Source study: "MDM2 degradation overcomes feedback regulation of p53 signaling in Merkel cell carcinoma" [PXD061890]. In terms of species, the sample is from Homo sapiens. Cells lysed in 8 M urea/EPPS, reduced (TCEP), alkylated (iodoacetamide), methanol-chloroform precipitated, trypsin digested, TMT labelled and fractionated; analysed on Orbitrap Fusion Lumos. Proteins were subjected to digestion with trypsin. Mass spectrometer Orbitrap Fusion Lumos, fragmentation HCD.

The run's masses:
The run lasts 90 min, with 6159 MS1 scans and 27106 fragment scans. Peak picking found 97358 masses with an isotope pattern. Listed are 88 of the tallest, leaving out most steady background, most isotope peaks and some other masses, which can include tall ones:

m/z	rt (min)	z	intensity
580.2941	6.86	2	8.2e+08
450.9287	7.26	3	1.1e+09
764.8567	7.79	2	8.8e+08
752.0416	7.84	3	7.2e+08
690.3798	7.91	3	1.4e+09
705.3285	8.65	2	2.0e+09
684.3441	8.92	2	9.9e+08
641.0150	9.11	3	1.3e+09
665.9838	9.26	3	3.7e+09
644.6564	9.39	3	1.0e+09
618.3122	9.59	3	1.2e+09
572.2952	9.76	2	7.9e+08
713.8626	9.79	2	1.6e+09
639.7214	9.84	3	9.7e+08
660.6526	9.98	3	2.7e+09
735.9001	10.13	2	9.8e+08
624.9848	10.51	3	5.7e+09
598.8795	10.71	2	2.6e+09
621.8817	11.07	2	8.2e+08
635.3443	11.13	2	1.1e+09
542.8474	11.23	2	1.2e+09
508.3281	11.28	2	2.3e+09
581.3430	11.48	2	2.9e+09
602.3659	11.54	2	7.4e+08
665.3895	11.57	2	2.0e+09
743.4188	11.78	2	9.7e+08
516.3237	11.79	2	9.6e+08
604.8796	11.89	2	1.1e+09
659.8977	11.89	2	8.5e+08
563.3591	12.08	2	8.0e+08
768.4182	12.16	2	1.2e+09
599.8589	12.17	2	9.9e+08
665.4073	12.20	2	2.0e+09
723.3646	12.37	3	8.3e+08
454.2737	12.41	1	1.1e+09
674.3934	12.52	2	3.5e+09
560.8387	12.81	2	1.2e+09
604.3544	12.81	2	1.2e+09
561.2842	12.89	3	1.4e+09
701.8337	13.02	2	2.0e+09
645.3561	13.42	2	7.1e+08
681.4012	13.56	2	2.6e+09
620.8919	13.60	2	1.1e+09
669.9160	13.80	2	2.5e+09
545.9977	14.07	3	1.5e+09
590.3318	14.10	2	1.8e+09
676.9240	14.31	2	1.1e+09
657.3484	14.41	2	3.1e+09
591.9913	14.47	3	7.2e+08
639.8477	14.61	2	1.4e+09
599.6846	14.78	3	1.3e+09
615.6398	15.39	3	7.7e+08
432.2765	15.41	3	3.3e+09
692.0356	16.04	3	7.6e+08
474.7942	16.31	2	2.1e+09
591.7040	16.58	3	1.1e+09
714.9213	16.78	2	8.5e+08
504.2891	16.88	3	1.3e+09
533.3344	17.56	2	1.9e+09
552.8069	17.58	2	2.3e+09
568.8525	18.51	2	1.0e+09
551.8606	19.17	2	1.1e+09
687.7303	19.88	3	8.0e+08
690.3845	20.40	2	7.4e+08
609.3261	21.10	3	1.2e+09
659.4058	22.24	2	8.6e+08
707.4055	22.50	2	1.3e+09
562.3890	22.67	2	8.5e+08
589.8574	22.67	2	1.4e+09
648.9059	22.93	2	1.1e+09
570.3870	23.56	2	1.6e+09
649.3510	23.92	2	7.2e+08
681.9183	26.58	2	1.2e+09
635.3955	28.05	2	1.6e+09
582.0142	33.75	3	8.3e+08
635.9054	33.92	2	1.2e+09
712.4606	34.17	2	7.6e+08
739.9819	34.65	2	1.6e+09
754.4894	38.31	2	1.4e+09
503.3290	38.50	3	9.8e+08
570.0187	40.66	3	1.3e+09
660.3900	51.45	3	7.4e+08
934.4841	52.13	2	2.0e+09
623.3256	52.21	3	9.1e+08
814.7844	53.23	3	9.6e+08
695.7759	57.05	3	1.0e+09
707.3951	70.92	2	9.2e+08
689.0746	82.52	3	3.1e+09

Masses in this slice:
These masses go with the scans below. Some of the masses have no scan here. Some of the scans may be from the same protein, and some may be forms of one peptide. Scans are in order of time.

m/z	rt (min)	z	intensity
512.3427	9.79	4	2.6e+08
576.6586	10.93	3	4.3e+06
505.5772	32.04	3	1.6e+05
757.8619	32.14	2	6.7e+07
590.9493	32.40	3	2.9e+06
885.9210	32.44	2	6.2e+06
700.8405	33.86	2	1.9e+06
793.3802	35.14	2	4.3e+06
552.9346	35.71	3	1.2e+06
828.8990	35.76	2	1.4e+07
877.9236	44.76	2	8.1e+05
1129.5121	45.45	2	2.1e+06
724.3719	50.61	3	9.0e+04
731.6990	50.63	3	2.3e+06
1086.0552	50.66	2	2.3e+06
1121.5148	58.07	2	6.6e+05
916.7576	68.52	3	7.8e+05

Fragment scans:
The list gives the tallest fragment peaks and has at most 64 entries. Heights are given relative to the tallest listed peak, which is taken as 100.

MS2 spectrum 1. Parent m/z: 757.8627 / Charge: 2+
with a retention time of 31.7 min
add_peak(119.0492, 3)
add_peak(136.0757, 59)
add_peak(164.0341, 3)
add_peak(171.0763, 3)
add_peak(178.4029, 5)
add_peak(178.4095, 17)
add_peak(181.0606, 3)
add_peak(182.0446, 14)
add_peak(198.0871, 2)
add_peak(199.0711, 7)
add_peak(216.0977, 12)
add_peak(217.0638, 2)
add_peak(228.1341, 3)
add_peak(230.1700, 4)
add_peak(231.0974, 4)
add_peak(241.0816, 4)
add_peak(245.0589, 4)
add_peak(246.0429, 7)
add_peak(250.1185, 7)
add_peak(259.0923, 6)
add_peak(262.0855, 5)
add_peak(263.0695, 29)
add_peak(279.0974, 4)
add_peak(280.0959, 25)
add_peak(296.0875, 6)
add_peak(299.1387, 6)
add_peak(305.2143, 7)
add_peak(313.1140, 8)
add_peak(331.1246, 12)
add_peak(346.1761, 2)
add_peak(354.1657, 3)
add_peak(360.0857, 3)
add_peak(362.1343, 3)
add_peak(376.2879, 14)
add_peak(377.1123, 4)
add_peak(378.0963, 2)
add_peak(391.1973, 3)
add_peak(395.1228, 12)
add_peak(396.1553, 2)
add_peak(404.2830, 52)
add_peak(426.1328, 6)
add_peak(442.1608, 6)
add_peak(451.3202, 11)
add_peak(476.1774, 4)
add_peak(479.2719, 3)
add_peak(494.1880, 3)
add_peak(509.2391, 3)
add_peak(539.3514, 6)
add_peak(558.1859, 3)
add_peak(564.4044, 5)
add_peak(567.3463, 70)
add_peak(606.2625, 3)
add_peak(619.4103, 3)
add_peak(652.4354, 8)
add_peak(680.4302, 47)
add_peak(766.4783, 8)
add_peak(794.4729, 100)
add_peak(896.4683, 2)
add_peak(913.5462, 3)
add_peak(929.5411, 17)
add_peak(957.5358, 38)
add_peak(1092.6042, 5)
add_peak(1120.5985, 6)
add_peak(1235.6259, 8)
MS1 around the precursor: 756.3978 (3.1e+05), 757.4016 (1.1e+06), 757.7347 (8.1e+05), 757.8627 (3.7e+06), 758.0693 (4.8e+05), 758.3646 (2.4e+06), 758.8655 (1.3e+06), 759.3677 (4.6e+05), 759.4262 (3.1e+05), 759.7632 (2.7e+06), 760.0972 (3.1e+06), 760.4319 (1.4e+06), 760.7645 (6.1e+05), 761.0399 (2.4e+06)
Match: [+304.2071]-VYINYYDM[+15.9949]N
Confidence in the match: confident, 99%
Fragment assignments:
- y(2), 280.0959
- y(3), 395.1228
- y(4), 558.1859
- b(1), 404.2830
- b(2), 567.3463
- b(3), 680.4302
- b(4), 794.4729
- b(5), 957.5358
- b(6), 1120.5985
- b(7), 1235.6259
- y(2)-CH4SO, 216.0977
- y(2)-H2O, 262.0855
- y(2)-NH3, 263.0695
- y(3)-CH4SO, 331.1246
- y(3)-H2O, 377.1123
- y(3)-NH3, 378.0963
- y(4)-CH4SO, 494.1880
- a(1), 376.2879
- a(2), 539.3514
- a(3), 652.4354
- a(4), 766.4783
- a(5), 929.5411
- a(6), 1092.6042
- internal IN, 228.1341
- internal YD, 279.0974
- internal YIN, 391.1973
- internal YDM[+15.9949], 426.1328
- internal YYD, 442.1608
- imm. Y, 136.0757
- cleaved tag, 305.2143

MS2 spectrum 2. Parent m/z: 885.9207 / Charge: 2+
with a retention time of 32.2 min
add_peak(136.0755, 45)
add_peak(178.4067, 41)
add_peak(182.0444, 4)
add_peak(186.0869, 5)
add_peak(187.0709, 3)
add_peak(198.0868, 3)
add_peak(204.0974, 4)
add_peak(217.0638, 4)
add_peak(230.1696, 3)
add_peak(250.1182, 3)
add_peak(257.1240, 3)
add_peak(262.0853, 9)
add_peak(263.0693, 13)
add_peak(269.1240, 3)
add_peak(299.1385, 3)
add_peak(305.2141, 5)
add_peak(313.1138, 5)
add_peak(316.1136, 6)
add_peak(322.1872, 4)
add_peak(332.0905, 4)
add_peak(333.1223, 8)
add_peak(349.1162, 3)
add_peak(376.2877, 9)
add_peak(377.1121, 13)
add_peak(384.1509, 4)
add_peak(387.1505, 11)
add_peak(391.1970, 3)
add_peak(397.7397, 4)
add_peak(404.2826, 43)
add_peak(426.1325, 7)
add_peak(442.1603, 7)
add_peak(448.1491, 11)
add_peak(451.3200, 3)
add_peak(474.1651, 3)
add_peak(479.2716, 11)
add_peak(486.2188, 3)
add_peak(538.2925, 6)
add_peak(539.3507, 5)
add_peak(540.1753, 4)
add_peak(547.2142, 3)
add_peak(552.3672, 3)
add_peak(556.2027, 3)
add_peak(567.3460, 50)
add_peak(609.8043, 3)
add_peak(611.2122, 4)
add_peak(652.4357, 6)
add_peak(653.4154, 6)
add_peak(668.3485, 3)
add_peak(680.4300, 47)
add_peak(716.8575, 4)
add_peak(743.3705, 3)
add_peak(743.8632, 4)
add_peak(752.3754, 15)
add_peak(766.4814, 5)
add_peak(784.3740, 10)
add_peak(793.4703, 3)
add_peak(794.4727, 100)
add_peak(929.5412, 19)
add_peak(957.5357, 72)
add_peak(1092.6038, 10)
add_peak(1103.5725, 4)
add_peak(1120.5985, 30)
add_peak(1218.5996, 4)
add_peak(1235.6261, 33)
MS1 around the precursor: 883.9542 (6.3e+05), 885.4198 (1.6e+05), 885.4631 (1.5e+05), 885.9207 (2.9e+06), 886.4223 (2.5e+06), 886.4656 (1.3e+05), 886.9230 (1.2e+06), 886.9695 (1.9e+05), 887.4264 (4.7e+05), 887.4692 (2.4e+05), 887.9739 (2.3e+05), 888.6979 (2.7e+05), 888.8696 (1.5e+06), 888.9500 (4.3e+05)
Against scan 1, the neutral mass is about 256.12 Da heavier. The peaks in common include that scan's b(1), b(2), b(3), b(4), b(5), b(6) and b(7).
Match: [+304.2071]-VYINYYDM[+15.9949]NAAN
Confidence in the match: confident, 99%
Fragment assignments:
- y(2), 204.0974
- b(1), 404.2826
- b(2), 567.3460
- b(3), 680.4300
- b(4), 794.4727
- b(5), 957.5357
- b(6), 1120.5985
- b(7), 1235.6261
- y(2)-H2O, 186.0869
- y(2)-NH3, 187.0709
- y(3)-H2O, 257.1240
- b(6)-NH3, 1103.5725
- b(7)-NH3, 1218.5996
- a(1), 376.2877
- a(2), 539.3507
- a(3), 652.4357
- a(4), 766.4814
- a(5), 929.5412
- a(6), 1092.6038
- internal M[+15.9949]N, 262.0853
- internal DM[+15.9949], 263.0693
- internal M[+15.9949]NA, 333.1223
- internal DM[+15.9949]N, 377.1121
- internal YIN, 391.1970
- internal YDM[+15.9949], 426.1325
- internal YYD, 442.1603
- internal DM[+15.9949]NA, 448.1491
- internal YDM[+15.9949]N, 540.1753
- internal NYYD, 556.2027
- imm. Y, 136.0755
- cleaved tag, 305.2141

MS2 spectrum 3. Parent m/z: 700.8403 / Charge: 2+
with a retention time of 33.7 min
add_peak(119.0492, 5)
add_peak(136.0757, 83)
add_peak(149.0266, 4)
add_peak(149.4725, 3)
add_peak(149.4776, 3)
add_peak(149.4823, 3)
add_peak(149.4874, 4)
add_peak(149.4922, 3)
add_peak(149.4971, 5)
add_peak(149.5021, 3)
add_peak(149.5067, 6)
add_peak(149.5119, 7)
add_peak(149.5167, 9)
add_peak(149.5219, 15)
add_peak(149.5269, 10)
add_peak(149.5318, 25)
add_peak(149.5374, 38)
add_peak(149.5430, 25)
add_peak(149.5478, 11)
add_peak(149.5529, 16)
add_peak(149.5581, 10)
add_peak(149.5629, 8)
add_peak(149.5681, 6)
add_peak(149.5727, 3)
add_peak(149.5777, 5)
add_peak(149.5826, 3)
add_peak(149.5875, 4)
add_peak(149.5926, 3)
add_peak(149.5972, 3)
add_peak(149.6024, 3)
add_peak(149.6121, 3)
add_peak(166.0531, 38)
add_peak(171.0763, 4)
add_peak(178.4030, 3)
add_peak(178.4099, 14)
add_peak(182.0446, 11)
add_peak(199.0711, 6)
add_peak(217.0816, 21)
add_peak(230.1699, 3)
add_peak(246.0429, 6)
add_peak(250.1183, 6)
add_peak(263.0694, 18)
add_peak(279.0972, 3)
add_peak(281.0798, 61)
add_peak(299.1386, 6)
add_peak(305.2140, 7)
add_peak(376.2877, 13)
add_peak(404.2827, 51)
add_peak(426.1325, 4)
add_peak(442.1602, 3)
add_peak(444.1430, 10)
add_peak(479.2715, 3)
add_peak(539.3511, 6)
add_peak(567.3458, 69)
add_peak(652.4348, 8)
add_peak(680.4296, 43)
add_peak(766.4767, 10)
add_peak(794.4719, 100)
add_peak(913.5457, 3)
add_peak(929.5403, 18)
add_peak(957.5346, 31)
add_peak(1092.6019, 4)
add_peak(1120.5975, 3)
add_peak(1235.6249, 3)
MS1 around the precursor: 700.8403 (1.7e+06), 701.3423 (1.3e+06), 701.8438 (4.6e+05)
Relative to scan 1, this peptide measures about 114.04 Da lighter. Recurring here: scan 1's b(1), b(2), b(3), b(4), b(5), b(6) and b(7). Moved by the same mass: that scan's y(2) to 166.0531 (y(1) here), y(3) to 281.0798 (y(2) here), y(4) to 444.1430 (y(3) here).
Match: [+304.2071]-VYINYYDM[+15.9949]
Confidence in the match: confident, 99%
Fragment assignments:
- y(1), 166.0531
- y(2), 281.0798
- y(3), 444.1430
- b(1), 404.2827
- b(2), 567.3458
- b(3), 680.4296
- b(4), 794.4719
- b(5), 957.5346
- b(6), 1120.5975
- b(7), 1235.6249
- y(2)-CH4SO, 217.0816
- y(2)-H2O, 263.0694
- y(3)-H2O, 426.1325
- a(1), 376.2877
- a(2), 539.3511
- a(3), 652.4348
- a(4), 766.4767
- a(5), 929.5403
- a(6), 1092.6019
- internal YD, 279.0972
- internal YYD, 442.1602
- imm. Y, 136.0757
- cleaved tag, 305.2140

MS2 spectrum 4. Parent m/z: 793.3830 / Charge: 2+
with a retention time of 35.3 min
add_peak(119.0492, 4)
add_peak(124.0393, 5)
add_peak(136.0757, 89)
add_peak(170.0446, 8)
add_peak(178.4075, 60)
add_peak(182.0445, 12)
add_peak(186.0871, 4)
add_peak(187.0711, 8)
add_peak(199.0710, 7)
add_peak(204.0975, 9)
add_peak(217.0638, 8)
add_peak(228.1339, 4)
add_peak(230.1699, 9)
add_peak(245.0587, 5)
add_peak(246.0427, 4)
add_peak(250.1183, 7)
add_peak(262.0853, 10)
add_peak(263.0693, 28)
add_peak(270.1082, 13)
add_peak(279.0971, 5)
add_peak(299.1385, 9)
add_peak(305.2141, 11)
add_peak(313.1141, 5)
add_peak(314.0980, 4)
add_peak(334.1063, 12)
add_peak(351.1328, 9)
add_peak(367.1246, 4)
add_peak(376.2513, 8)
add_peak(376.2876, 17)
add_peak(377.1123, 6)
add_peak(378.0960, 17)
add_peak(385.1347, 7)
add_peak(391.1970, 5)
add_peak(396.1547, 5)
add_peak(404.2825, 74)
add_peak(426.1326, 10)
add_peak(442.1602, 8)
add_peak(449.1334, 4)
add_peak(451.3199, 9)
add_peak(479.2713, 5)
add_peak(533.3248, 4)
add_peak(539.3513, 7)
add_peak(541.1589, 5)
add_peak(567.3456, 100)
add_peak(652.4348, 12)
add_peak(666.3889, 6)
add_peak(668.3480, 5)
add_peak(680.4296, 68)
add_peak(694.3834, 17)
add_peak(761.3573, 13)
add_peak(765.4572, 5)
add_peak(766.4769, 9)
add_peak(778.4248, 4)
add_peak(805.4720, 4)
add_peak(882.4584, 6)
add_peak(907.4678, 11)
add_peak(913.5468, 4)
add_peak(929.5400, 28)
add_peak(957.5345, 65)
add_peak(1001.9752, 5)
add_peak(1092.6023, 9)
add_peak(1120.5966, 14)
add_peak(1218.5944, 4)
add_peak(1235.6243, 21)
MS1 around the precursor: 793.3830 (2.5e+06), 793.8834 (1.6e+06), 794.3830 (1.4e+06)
Compared with scan 1, the neutral mass is about 71.04 Da heavier. Recurring here: scan 1's b(1), b(2), b(3), b(5), b(6) and b(7). Shifted by that mass: scan 1's y(2) to 351.1328 (y(3) here).
Match: [+304.2071]-VYINYYDM[+15.9949]NA
Confidence in the match: confident, 99%
Fragment assignments:
- y(2), 204.0975
- y(3), 351.1328
- b(1), 404.2825
- b(2), 567.3456
- b(3), 680.4296
- b(5), 957.5345
- b(6), 1120.5966
- b(7), 1235.6243
- y(2)-H2O, 186.0871
- y(2)-NH3, 187.0711
- y(3)-NH3, 334.1063
- y(4)-NH3, 449.1334
- b(7)-NH3, 1218.5944
- a(1), 376.2876
- a(2), 539.3513
- a(3), 652.4348
- a(5), 929.5400
- a(6), 1092.6023
- internal IN, 228.1339
- internal M[+15.9949]N, 262.0853
- internal DM[+15.9949], 263.0693
- internal YD, 279.0971
- internal DM[+15.9949]N, 377.1123
- internal YIN, 391.1970
- internal YDM[+15.9949], 426.1326
- internal YYD, 442.1602
- imm. Y, 136.0757
- cleaved tag, 305.2141

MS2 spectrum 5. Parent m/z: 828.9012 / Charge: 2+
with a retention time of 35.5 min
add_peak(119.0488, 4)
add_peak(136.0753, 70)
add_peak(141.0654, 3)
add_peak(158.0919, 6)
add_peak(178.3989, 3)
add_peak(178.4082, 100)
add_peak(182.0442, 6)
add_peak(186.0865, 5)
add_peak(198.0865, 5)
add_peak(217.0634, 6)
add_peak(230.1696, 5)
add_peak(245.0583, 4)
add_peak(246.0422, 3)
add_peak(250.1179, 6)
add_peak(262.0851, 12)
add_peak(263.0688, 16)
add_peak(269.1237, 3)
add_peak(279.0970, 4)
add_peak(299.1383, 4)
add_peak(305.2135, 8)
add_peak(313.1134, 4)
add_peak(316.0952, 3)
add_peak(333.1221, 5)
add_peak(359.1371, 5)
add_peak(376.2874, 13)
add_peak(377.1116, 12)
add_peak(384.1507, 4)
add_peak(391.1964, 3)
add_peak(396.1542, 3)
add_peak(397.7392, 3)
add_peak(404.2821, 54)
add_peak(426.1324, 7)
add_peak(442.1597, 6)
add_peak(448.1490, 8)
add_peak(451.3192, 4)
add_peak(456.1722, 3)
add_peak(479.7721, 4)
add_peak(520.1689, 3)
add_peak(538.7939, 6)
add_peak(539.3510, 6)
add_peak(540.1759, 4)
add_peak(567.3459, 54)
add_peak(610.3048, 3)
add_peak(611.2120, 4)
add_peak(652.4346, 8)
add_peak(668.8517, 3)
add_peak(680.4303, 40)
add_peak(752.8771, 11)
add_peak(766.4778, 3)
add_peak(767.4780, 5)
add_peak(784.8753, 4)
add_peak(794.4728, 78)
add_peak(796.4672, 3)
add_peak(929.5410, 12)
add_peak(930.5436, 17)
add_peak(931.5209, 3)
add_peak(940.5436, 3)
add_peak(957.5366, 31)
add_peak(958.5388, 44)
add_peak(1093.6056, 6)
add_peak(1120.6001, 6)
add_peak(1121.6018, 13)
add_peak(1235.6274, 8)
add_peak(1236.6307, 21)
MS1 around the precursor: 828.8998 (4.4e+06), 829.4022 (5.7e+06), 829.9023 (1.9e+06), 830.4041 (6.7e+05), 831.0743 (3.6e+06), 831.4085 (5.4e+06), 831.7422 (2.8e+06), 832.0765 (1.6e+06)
Compared with scan 4, this peptide measures about 71.04 Da heavier. Shared peaks include scan 4's b(1), b(2), b(3), b(5), b(6) and b(7).
Match: [+304.2071]-VYINYYDM[+15.9949]NAA
Confidence in the match: confident, 99%
Fragment assignments:
- b(1), 404.2821
- b(2), 567.3459
- b(3), 680.4303
- b(4), 794.4728
- b(5), 957.5366
- b(6), 1120.6001
- b(7), 1235.6274
- y(5)-NH3, 520.1689
- a(1), 376.2874
- a(2), 539.3510
- a(3), 652.4346
- a(4), 766.4778
- a(5), 929.5410
- internal NA-CO, 158.0919
- internal NA, 186.0865
- internal M[+15.9949]N, 262.0851
- internal DM[+15.9949], 263.0688
- internal YD, 279.0970
- internal M[+15.9949]NA, 333.1221
- internal DM[+15.9949]N, 377.1116
- internal YIN, 391.1964
- internal YDM[+15.9949], 426.1324
- internal YYD, 442.1597
- internal DM[+15.9949]NA, 448.1490
- internal YDM[+15.9949]N, 540.1759
- imm. Y, 136.0753
- cleaved tag, 305.2135

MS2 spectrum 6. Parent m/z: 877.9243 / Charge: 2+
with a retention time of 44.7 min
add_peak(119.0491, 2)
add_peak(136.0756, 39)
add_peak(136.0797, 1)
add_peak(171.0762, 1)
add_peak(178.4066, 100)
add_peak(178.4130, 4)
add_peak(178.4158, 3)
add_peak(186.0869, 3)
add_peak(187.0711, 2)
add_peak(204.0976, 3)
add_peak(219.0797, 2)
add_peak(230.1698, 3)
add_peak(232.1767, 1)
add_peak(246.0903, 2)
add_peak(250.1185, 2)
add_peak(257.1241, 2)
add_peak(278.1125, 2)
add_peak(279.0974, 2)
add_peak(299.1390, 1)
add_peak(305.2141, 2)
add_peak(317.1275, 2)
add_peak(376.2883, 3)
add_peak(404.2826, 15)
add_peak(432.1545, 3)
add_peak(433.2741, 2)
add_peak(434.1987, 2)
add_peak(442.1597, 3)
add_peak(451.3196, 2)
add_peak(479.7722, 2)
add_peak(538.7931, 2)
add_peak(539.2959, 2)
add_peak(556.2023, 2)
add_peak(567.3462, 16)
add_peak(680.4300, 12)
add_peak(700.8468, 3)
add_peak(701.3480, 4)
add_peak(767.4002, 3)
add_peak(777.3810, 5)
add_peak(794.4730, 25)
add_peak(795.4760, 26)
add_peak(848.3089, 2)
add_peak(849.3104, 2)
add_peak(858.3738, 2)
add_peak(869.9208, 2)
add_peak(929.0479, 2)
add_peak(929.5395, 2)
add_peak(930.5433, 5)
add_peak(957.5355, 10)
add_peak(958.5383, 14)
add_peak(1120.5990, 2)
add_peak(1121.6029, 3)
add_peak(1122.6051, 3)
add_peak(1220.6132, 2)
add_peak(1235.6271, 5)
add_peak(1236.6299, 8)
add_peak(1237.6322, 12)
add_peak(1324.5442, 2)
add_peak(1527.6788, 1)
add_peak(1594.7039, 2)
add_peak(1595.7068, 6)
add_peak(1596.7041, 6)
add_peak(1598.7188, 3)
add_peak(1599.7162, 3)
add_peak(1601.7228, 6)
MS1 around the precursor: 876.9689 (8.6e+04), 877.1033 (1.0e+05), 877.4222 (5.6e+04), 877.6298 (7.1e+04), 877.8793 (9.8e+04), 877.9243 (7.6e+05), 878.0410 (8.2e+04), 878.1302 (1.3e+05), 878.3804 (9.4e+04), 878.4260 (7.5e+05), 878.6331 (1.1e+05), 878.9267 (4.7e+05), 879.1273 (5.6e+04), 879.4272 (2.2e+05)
Against scan 2, this peptide measures about 15.99 Da lighter. The peaks in common include scan 2's b(1), b(2), b(3), b(4), b(5), b(6), b(7) and y(2).
Match: [+304.2071]-VYINYYDMNAAN
Confidence in the match: confident, 99%
Fragment assignments:
- y(2), 204.0976
- b(1), 404.2826
- b(2), 567.3462
- b(3), 680.4300
- b(4), 794.4730
- b(5), 957.5355
- b(6), 1120.5990
- b(7), 1235.6271
- y(2)-H2O, 186.0869
- y(2)-NH3, 187.0711
- y(3)-H2O, 257.1241
- a(1), 376.2883
- a(5), 929.5395
- internal MNA, 317.1275
- internal DMNA, 432.1545
- internal YYD, 442.1597
- internal NYYD, 556.2023
- imm. Y, 136.0756
- cleaved tag, 305.2141
- b(7) iso1, 1236.6299

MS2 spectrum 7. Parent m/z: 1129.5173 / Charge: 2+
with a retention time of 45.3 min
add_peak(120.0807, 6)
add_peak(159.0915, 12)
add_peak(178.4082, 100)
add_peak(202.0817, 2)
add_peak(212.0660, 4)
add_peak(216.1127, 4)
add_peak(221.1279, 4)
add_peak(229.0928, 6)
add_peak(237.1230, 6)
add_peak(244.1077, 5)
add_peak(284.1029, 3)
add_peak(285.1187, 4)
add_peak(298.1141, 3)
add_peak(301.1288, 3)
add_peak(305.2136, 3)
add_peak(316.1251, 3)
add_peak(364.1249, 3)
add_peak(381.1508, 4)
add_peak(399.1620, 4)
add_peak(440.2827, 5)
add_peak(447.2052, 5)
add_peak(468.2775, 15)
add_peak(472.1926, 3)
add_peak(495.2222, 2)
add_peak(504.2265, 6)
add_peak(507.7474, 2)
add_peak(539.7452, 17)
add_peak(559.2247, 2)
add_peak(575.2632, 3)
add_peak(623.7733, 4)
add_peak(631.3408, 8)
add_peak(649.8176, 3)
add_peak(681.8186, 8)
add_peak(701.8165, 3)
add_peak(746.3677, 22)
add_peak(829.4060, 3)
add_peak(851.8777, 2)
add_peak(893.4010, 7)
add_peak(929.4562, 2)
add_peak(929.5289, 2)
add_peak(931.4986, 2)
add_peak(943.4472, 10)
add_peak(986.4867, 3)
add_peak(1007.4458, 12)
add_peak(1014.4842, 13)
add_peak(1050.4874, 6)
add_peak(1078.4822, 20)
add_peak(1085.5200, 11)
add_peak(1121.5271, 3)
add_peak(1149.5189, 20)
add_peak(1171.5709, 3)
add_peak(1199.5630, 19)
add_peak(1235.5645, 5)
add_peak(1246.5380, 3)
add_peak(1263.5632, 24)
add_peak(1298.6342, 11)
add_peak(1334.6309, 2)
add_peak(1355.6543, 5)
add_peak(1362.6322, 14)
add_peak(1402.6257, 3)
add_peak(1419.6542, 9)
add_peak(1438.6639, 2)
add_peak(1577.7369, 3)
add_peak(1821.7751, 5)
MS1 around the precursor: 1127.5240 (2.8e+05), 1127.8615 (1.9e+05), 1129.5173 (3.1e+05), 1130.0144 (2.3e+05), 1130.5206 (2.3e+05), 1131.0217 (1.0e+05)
Match: [+304.2071]-YYDM[+15.9949]NAANVGWNNSTFA
Confidence in the match: probable, 90%
Fragment assignments:
- y(2), 237.1230
- b(1), 468.2775
- b(2), 631.3408
- b(3), 746.3677
- b(4), 893.4010
- b(5), 1007.4458
- b(6), 1078.4822
- b(7), 1149.5189
- b(8), 1263.5632
- b(9), 1362.6322
- b(10), 1419.6542
- b(4)-CH4SO, 829.4060
- b(5)-CH4SO, 943.4472
- b(6)-CH4SO, 1014.4842
- b(7)-CH4SO, 1085.5200
- b(8)-CH4SO, 1199.5630
- b(8)-NH3, 1246.5380
- b(9)-CH4SO, 1298.6342
- b(10)-CH4SO, 1355.6543
- b(10)-NH3, 1402.6257
- a(1), 440.2827
- a(6), 1050.4874
- a(7), 1121.5271
- a(8), 1235.5645
- a(9), 1334.6309
- internal NNS-H2O, 298.1141
- internal NNS, 316.1251
- internal GWNN, 472.1926
- imm. F, 120.0807
- imm. W, 159.0915
- cleaved tag, 305.2136

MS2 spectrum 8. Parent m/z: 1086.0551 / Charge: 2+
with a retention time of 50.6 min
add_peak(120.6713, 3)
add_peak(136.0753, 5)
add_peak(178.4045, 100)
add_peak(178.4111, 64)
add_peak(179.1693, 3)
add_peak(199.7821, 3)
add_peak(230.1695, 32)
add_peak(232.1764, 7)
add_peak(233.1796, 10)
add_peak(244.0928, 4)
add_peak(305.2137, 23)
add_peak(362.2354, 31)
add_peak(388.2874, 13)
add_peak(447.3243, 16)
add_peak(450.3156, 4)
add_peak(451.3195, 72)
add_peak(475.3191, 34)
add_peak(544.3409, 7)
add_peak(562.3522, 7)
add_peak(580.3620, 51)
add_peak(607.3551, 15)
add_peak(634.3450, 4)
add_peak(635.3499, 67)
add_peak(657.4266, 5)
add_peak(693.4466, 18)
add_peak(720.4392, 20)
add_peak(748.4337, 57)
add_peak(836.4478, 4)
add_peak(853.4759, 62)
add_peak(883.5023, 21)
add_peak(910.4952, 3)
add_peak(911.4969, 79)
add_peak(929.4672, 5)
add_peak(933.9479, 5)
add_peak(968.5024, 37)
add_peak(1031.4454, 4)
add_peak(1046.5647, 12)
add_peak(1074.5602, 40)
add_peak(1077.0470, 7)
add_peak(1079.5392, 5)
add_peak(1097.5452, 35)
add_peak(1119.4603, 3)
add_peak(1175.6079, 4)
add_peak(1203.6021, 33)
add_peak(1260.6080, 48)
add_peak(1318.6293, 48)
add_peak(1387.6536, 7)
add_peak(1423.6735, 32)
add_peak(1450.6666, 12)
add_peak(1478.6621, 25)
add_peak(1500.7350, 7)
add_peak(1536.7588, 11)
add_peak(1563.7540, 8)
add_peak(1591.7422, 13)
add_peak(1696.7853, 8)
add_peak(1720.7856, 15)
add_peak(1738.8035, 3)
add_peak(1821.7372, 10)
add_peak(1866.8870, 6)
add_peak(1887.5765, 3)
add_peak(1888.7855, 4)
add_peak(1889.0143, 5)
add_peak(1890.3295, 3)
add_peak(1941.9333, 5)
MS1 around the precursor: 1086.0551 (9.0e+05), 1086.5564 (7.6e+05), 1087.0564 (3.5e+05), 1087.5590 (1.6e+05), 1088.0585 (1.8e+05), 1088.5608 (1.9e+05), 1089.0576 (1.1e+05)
Match: [+304.2071]-GLC[+57.0215]LYYEDC[+57.0215]IEK[+304.2071]
Confidence in the match: confident, 99%
Fragment assignments:
- y(1), 451.3195
- y(2), 580.3620
- y(3), 693.4466
- y(4), 853.4759
- y(5), 968.5024
- y(6), 1097.5452
- y(7), 1260.6080
- y(8), 1423.6735
- y(9), 1536.7588
- y(10), 1696.7853
- b(1), 362.2354
- b(2), 475.3191
- b(3), 635.3499
- b(4), 748.4337
- b(5), 911.4969
- b(6), 1074.5602
- b(7), 1203.6021
- b(8), 1318.6293
- b(9), 1478.6621
- b(10), 1591.7422
- b(11), 1720.7856
- y(2)-H2O, 562.3522
- y(4)-NH3, 836.4478
- y(6)-H2O, 1079.5392
- a(2), 447.3243
- a(3), 607.3551
- a(4), 720.4392
- a(5), 883.5023
- a(6), 1046.5647
- a(7), 1175.6079
- a(9), 1450.6666
- a(10), 1563.7540
- parent-H2O++, 1077.0470
- imm. Y, 136.0753
- cleaved tag, 305.2137

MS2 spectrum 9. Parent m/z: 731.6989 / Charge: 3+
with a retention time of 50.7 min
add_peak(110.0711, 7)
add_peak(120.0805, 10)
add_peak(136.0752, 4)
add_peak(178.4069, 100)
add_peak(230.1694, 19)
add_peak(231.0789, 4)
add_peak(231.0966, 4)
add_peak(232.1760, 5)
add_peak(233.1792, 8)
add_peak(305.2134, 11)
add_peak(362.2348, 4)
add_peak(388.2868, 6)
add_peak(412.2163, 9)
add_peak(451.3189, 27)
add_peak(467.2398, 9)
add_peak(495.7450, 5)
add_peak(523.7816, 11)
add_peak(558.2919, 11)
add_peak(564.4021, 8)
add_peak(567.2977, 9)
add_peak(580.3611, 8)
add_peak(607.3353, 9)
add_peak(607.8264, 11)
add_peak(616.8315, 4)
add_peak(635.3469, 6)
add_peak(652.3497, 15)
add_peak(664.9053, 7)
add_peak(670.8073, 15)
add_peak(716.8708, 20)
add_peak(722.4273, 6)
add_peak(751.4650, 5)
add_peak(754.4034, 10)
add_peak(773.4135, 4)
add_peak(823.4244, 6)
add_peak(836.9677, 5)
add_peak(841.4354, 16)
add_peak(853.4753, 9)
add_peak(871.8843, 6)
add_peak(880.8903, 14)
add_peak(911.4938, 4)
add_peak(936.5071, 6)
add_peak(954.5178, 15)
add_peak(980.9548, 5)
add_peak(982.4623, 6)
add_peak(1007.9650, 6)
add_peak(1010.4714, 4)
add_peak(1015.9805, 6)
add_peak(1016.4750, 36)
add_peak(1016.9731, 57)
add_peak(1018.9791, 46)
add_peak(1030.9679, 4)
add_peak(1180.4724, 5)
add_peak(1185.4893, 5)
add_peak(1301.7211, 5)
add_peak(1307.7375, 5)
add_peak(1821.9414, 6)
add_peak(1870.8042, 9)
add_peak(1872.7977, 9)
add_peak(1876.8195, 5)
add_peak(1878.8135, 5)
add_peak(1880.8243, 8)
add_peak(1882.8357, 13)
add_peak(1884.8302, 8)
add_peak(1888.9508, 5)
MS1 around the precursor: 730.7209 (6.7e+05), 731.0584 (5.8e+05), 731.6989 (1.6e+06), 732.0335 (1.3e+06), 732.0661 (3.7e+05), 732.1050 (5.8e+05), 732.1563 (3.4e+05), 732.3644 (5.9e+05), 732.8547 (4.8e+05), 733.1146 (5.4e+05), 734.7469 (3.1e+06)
Match: [+304.2071]-GLC[+57.0215]LYYEDC[+57.0215]IEK[+304.2071], carrying a sodium ion in place of a proton (+21.982 Da) at an undetermined site
Confidence in the match: possible, 40%
Also possible: something else [possible, 60%]
Fragment assignments:
- y(1), 451.3189
- y(2), 580.3611
- y(4), 853.4753
- y(5)++, 495.7450
- b(1), 362.2348
- b(3), 635.3469
- b(5), 911.4938
- imm. Y, 136.0752
- cleaved tag, 305.2134

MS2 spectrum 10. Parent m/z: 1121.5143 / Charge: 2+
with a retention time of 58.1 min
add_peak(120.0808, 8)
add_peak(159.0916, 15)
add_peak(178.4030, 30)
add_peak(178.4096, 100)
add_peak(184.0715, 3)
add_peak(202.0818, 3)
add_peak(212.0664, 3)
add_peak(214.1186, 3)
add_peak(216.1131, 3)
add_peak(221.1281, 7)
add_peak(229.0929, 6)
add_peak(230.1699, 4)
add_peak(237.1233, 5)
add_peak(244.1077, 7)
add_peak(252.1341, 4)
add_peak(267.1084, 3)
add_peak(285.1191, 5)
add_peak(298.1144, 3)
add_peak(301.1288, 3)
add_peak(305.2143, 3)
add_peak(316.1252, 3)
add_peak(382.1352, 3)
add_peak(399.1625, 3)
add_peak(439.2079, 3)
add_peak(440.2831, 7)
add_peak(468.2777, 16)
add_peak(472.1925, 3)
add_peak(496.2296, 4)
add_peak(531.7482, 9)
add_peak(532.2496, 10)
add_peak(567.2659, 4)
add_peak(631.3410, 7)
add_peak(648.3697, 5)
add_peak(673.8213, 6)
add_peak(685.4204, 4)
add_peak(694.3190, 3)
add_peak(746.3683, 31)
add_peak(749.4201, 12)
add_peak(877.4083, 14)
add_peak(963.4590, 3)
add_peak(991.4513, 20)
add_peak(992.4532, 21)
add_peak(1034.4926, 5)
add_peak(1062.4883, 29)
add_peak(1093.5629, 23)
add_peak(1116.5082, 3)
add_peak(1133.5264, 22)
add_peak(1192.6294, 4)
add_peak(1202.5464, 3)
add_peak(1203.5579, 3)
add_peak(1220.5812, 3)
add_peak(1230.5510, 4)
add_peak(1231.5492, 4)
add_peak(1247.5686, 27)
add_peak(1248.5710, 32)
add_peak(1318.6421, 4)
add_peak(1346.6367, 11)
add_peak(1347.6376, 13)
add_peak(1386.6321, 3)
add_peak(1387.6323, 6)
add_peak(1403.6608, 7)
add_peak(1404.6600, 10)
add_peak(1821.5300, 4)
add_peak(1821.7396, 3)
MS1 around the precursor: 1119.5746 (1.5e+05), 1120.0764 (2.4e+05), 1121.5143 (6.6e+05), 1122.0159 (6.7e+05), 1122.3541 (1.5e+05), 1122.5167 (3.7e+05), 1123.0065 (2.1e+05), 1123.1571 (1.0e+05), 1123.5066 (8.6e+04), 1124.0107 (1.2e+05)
Relative to scan 7, this peptide measures about 16.01 Da lighter. The peaks in common include scan 7's b(1), b(2), b(3) and y(2). Shifted by that mass: that scan's b(4) to 877.4083, b(5) to 991.4513, b(6) to 1062.4883, b(7) to 1133.5264, b(8) to 1247.5686.
Match: [+304.2071]-YYDMNAANVGWNNSTFA
Confidence in the match: confident, 99%
Fragment assignments:
- y(2), 237.1233
- b(1), 468.2777
- b(2), 631.3410
- b(3), 746.3683
- b(4), 877.4083
- b(5), 991.4513
- b(6), 1062.4883
- b(7), 1133.5264
- b(8), 1247.5686
- b(9), 1346.6367
- b(10), 1403.6608
- b(7)-NH3, 1116.5082
- b(8)-NH3, 1230.5510
- b(10)-NH3, 1386.6321
- a(1), 440.2831
- a(5), 963.4590
- a(6), 1034.4926
- a(9), 1318.6421
- internal NNS-H2O, 298.1144
- internal NNS, 316.1252
- internal GWNN, 472.1925
- imm. F, 120.0808
- imm. W, 159.0916
- cleaved tag, 305.2143
- b(5) iso1, 992.4532
- b(8)-NH3 iso1, 1231.5492
- b(8) iso1, 1248.5710
- b(9) iso1, 1347.6376
- b(10) iso1, 1404.6600

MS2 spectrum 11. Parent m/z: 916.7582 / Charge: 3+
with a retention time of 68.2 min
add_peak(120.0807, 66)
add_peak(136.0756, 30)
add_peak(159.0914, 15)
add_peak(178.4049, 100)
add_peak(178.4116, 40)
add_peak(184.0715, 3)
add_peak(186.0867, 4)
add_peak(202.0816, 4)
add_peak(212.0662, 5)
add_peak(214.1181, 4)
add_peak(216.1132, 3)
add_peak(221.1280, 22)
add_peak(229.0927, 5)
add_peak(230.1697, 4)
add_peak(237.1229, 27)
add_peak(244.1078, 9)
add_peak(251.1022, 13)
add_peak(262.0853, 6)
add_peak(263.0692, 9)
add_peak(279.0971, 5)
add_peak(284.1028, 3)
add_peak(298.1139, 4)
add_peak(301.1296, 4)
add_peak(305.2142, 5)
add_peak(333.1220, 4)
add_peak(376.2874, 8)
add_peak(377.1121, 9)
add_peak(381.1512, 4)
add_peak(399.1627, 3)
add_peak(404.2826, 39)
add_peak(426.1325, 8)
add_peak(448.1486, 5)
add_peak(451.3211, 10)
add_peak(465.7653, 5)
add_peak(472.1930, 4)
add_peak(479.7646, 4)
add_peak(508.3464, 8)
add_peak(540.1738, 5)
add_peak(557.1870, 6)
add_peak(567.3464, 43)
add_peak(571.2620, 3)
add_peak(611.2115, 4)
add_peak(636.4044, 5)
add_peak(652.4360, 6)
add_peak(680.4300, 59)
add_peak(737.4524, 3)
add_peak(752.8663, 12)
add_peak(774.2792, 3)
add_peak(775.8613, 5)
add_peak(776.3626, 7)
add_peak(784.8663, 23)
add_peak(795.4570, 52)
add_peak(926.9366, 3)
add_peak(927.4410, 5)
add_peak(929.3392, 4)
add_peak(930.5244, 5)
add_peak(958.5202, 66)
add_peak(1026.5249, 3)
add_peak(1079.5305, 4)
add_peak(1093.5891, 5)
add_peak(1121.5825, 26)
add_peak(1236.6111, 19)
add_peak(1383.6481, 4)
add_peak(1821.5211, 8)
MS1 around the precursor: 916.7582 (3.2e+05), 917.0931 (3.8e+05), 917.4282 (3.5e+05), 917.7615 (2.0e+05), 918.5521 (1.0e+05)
Compared with scan 7, this peptide measures about 490.23 Da heavier. Shared peaks include scan 7's y(2). Shifted by that mass: scan 7's b(1) to 958.5202 (b(5) here), b(2) to 1121.5825 (b(6) here), b(3) to 1236.6111 (b(7) here), b(4) to 1383.6481 (b(8) here).
Match: [+304.2071]-VYIN[+0.9840]YYDM[+15.9949]NAANVGWNNSTFA
Confidence in the match: probable, 90%
Fragment assignments:
- y(2), 237.1229
- b(1), 404.2826
- b(2), 567.3464
- b(3), 680.4300
- b(4), 795.4570
- b(5), 958.5202
- b(6), 1121.5825
- b(7), 1236.6111
- b(8), 1383.6481
- a(1), 376.2874
- a(3), 652.4360
- a(5), 930.5244
- a(6), 1093.5891
- internal NS-H2O, 184.0715
- internal NA, 186.0867
- internal NS, 202.0816
- internal NV, 214.1181
- internal GW-CO, 216.1132
- internal NN, 229.0927
- internal GW, 244.1078
- internal N[+0.9840]Y-CO, 251.1022
- internal M[+15.9949]N, 262.0853
- internal DM[+15.9949], 263.0692
- internal N[+0.9840]Y, 279.0971
- internal WN, 301.1296
- internal M[+15.9949]NA, 333.1220
- internal DM[+15.9949]N, 377.1121
- internal YDM[+15.9949], 426.1325
- internal DM[+15.9949]NA, 448.1486
- internal GWNN, 472.1930
- internal YDM[+15.9949]N, 540.1738
- internal N[+0.9840]YYD, 557.1870
- imm. F, 120.0807
- imm. Y, 136.0756
- imm. W, 159.0914
- cleaved tag, 305.2142

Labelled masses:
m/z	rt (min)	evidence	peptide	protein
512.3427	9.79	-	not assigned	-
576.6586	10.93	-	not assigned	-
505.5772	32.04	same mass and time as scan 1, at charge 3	[+304.2071]-VYINYYDM[+15.9949]N	MIF
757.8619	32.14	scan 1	[+304.2071]-VYINYYDM[+15.9949]N	MIF
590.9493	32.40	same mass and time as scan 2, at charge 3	[+304.2071]-VYINYYDM[+15.9949]NAAN	MIF
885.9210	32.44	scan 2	[+304.2071]-VYINYYDM[+15.9949]NAAN	MIF
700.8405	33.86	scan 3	[+304.2071]-VYINYYDM[+15.9949]	MIF
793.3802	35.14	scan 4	[+304.2071]-VYINYYDM[+15.9949]NA	MIF
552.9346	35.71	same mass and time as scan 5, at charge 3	[+304.2071]-VYINYYDM[+15.9949]NAA	MIF
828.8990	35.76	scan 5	[+304.2071]-VYINYYDM[+15.9949]NAA	MIF
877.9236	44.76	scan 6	[+304.2071]-VYINYYDMNAAN	MIF
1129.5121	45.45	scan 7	[+304.2071]-YYDM[+15.9949]NAANVGWNNSTFA	MIF
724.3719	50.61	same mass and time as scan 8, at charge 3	[+304.2071]-GLC[+57.0215]LYYEDC[+57.0215]IEK[+304.2071]	DNAJC7
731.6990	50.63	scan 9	[+304.2071]-GLC[+57.0215]LYYEDC[+57.0215]IEK[+304.2071] and a sodium ion in place of a proton (+21.982 Da), position not fixed by the fragments (only a guess)	DNAJC7, if the peptide is right
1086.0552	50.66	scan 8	[+304.2071]-GLC[+57.0215]LYYEDC[+57.0215]IEK[+304.2071]	DNAJC7
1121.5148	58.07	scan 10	[+304.2071]-YYDMNAANVGWNNSTFA	MIF
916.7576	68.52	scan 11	[+304.2071]-VYIN[+0.9840]YYDM[+15.9949]NAANVGWNNSTFA	MIF

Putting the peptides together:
- Scans 1, 2, 3, 4, 5, 6, 7, 10 and 11: 7 peptides of Macrophage migration inhibitory factor (MIF, P14174). These scans cover residues 95-115 of its 115 residues.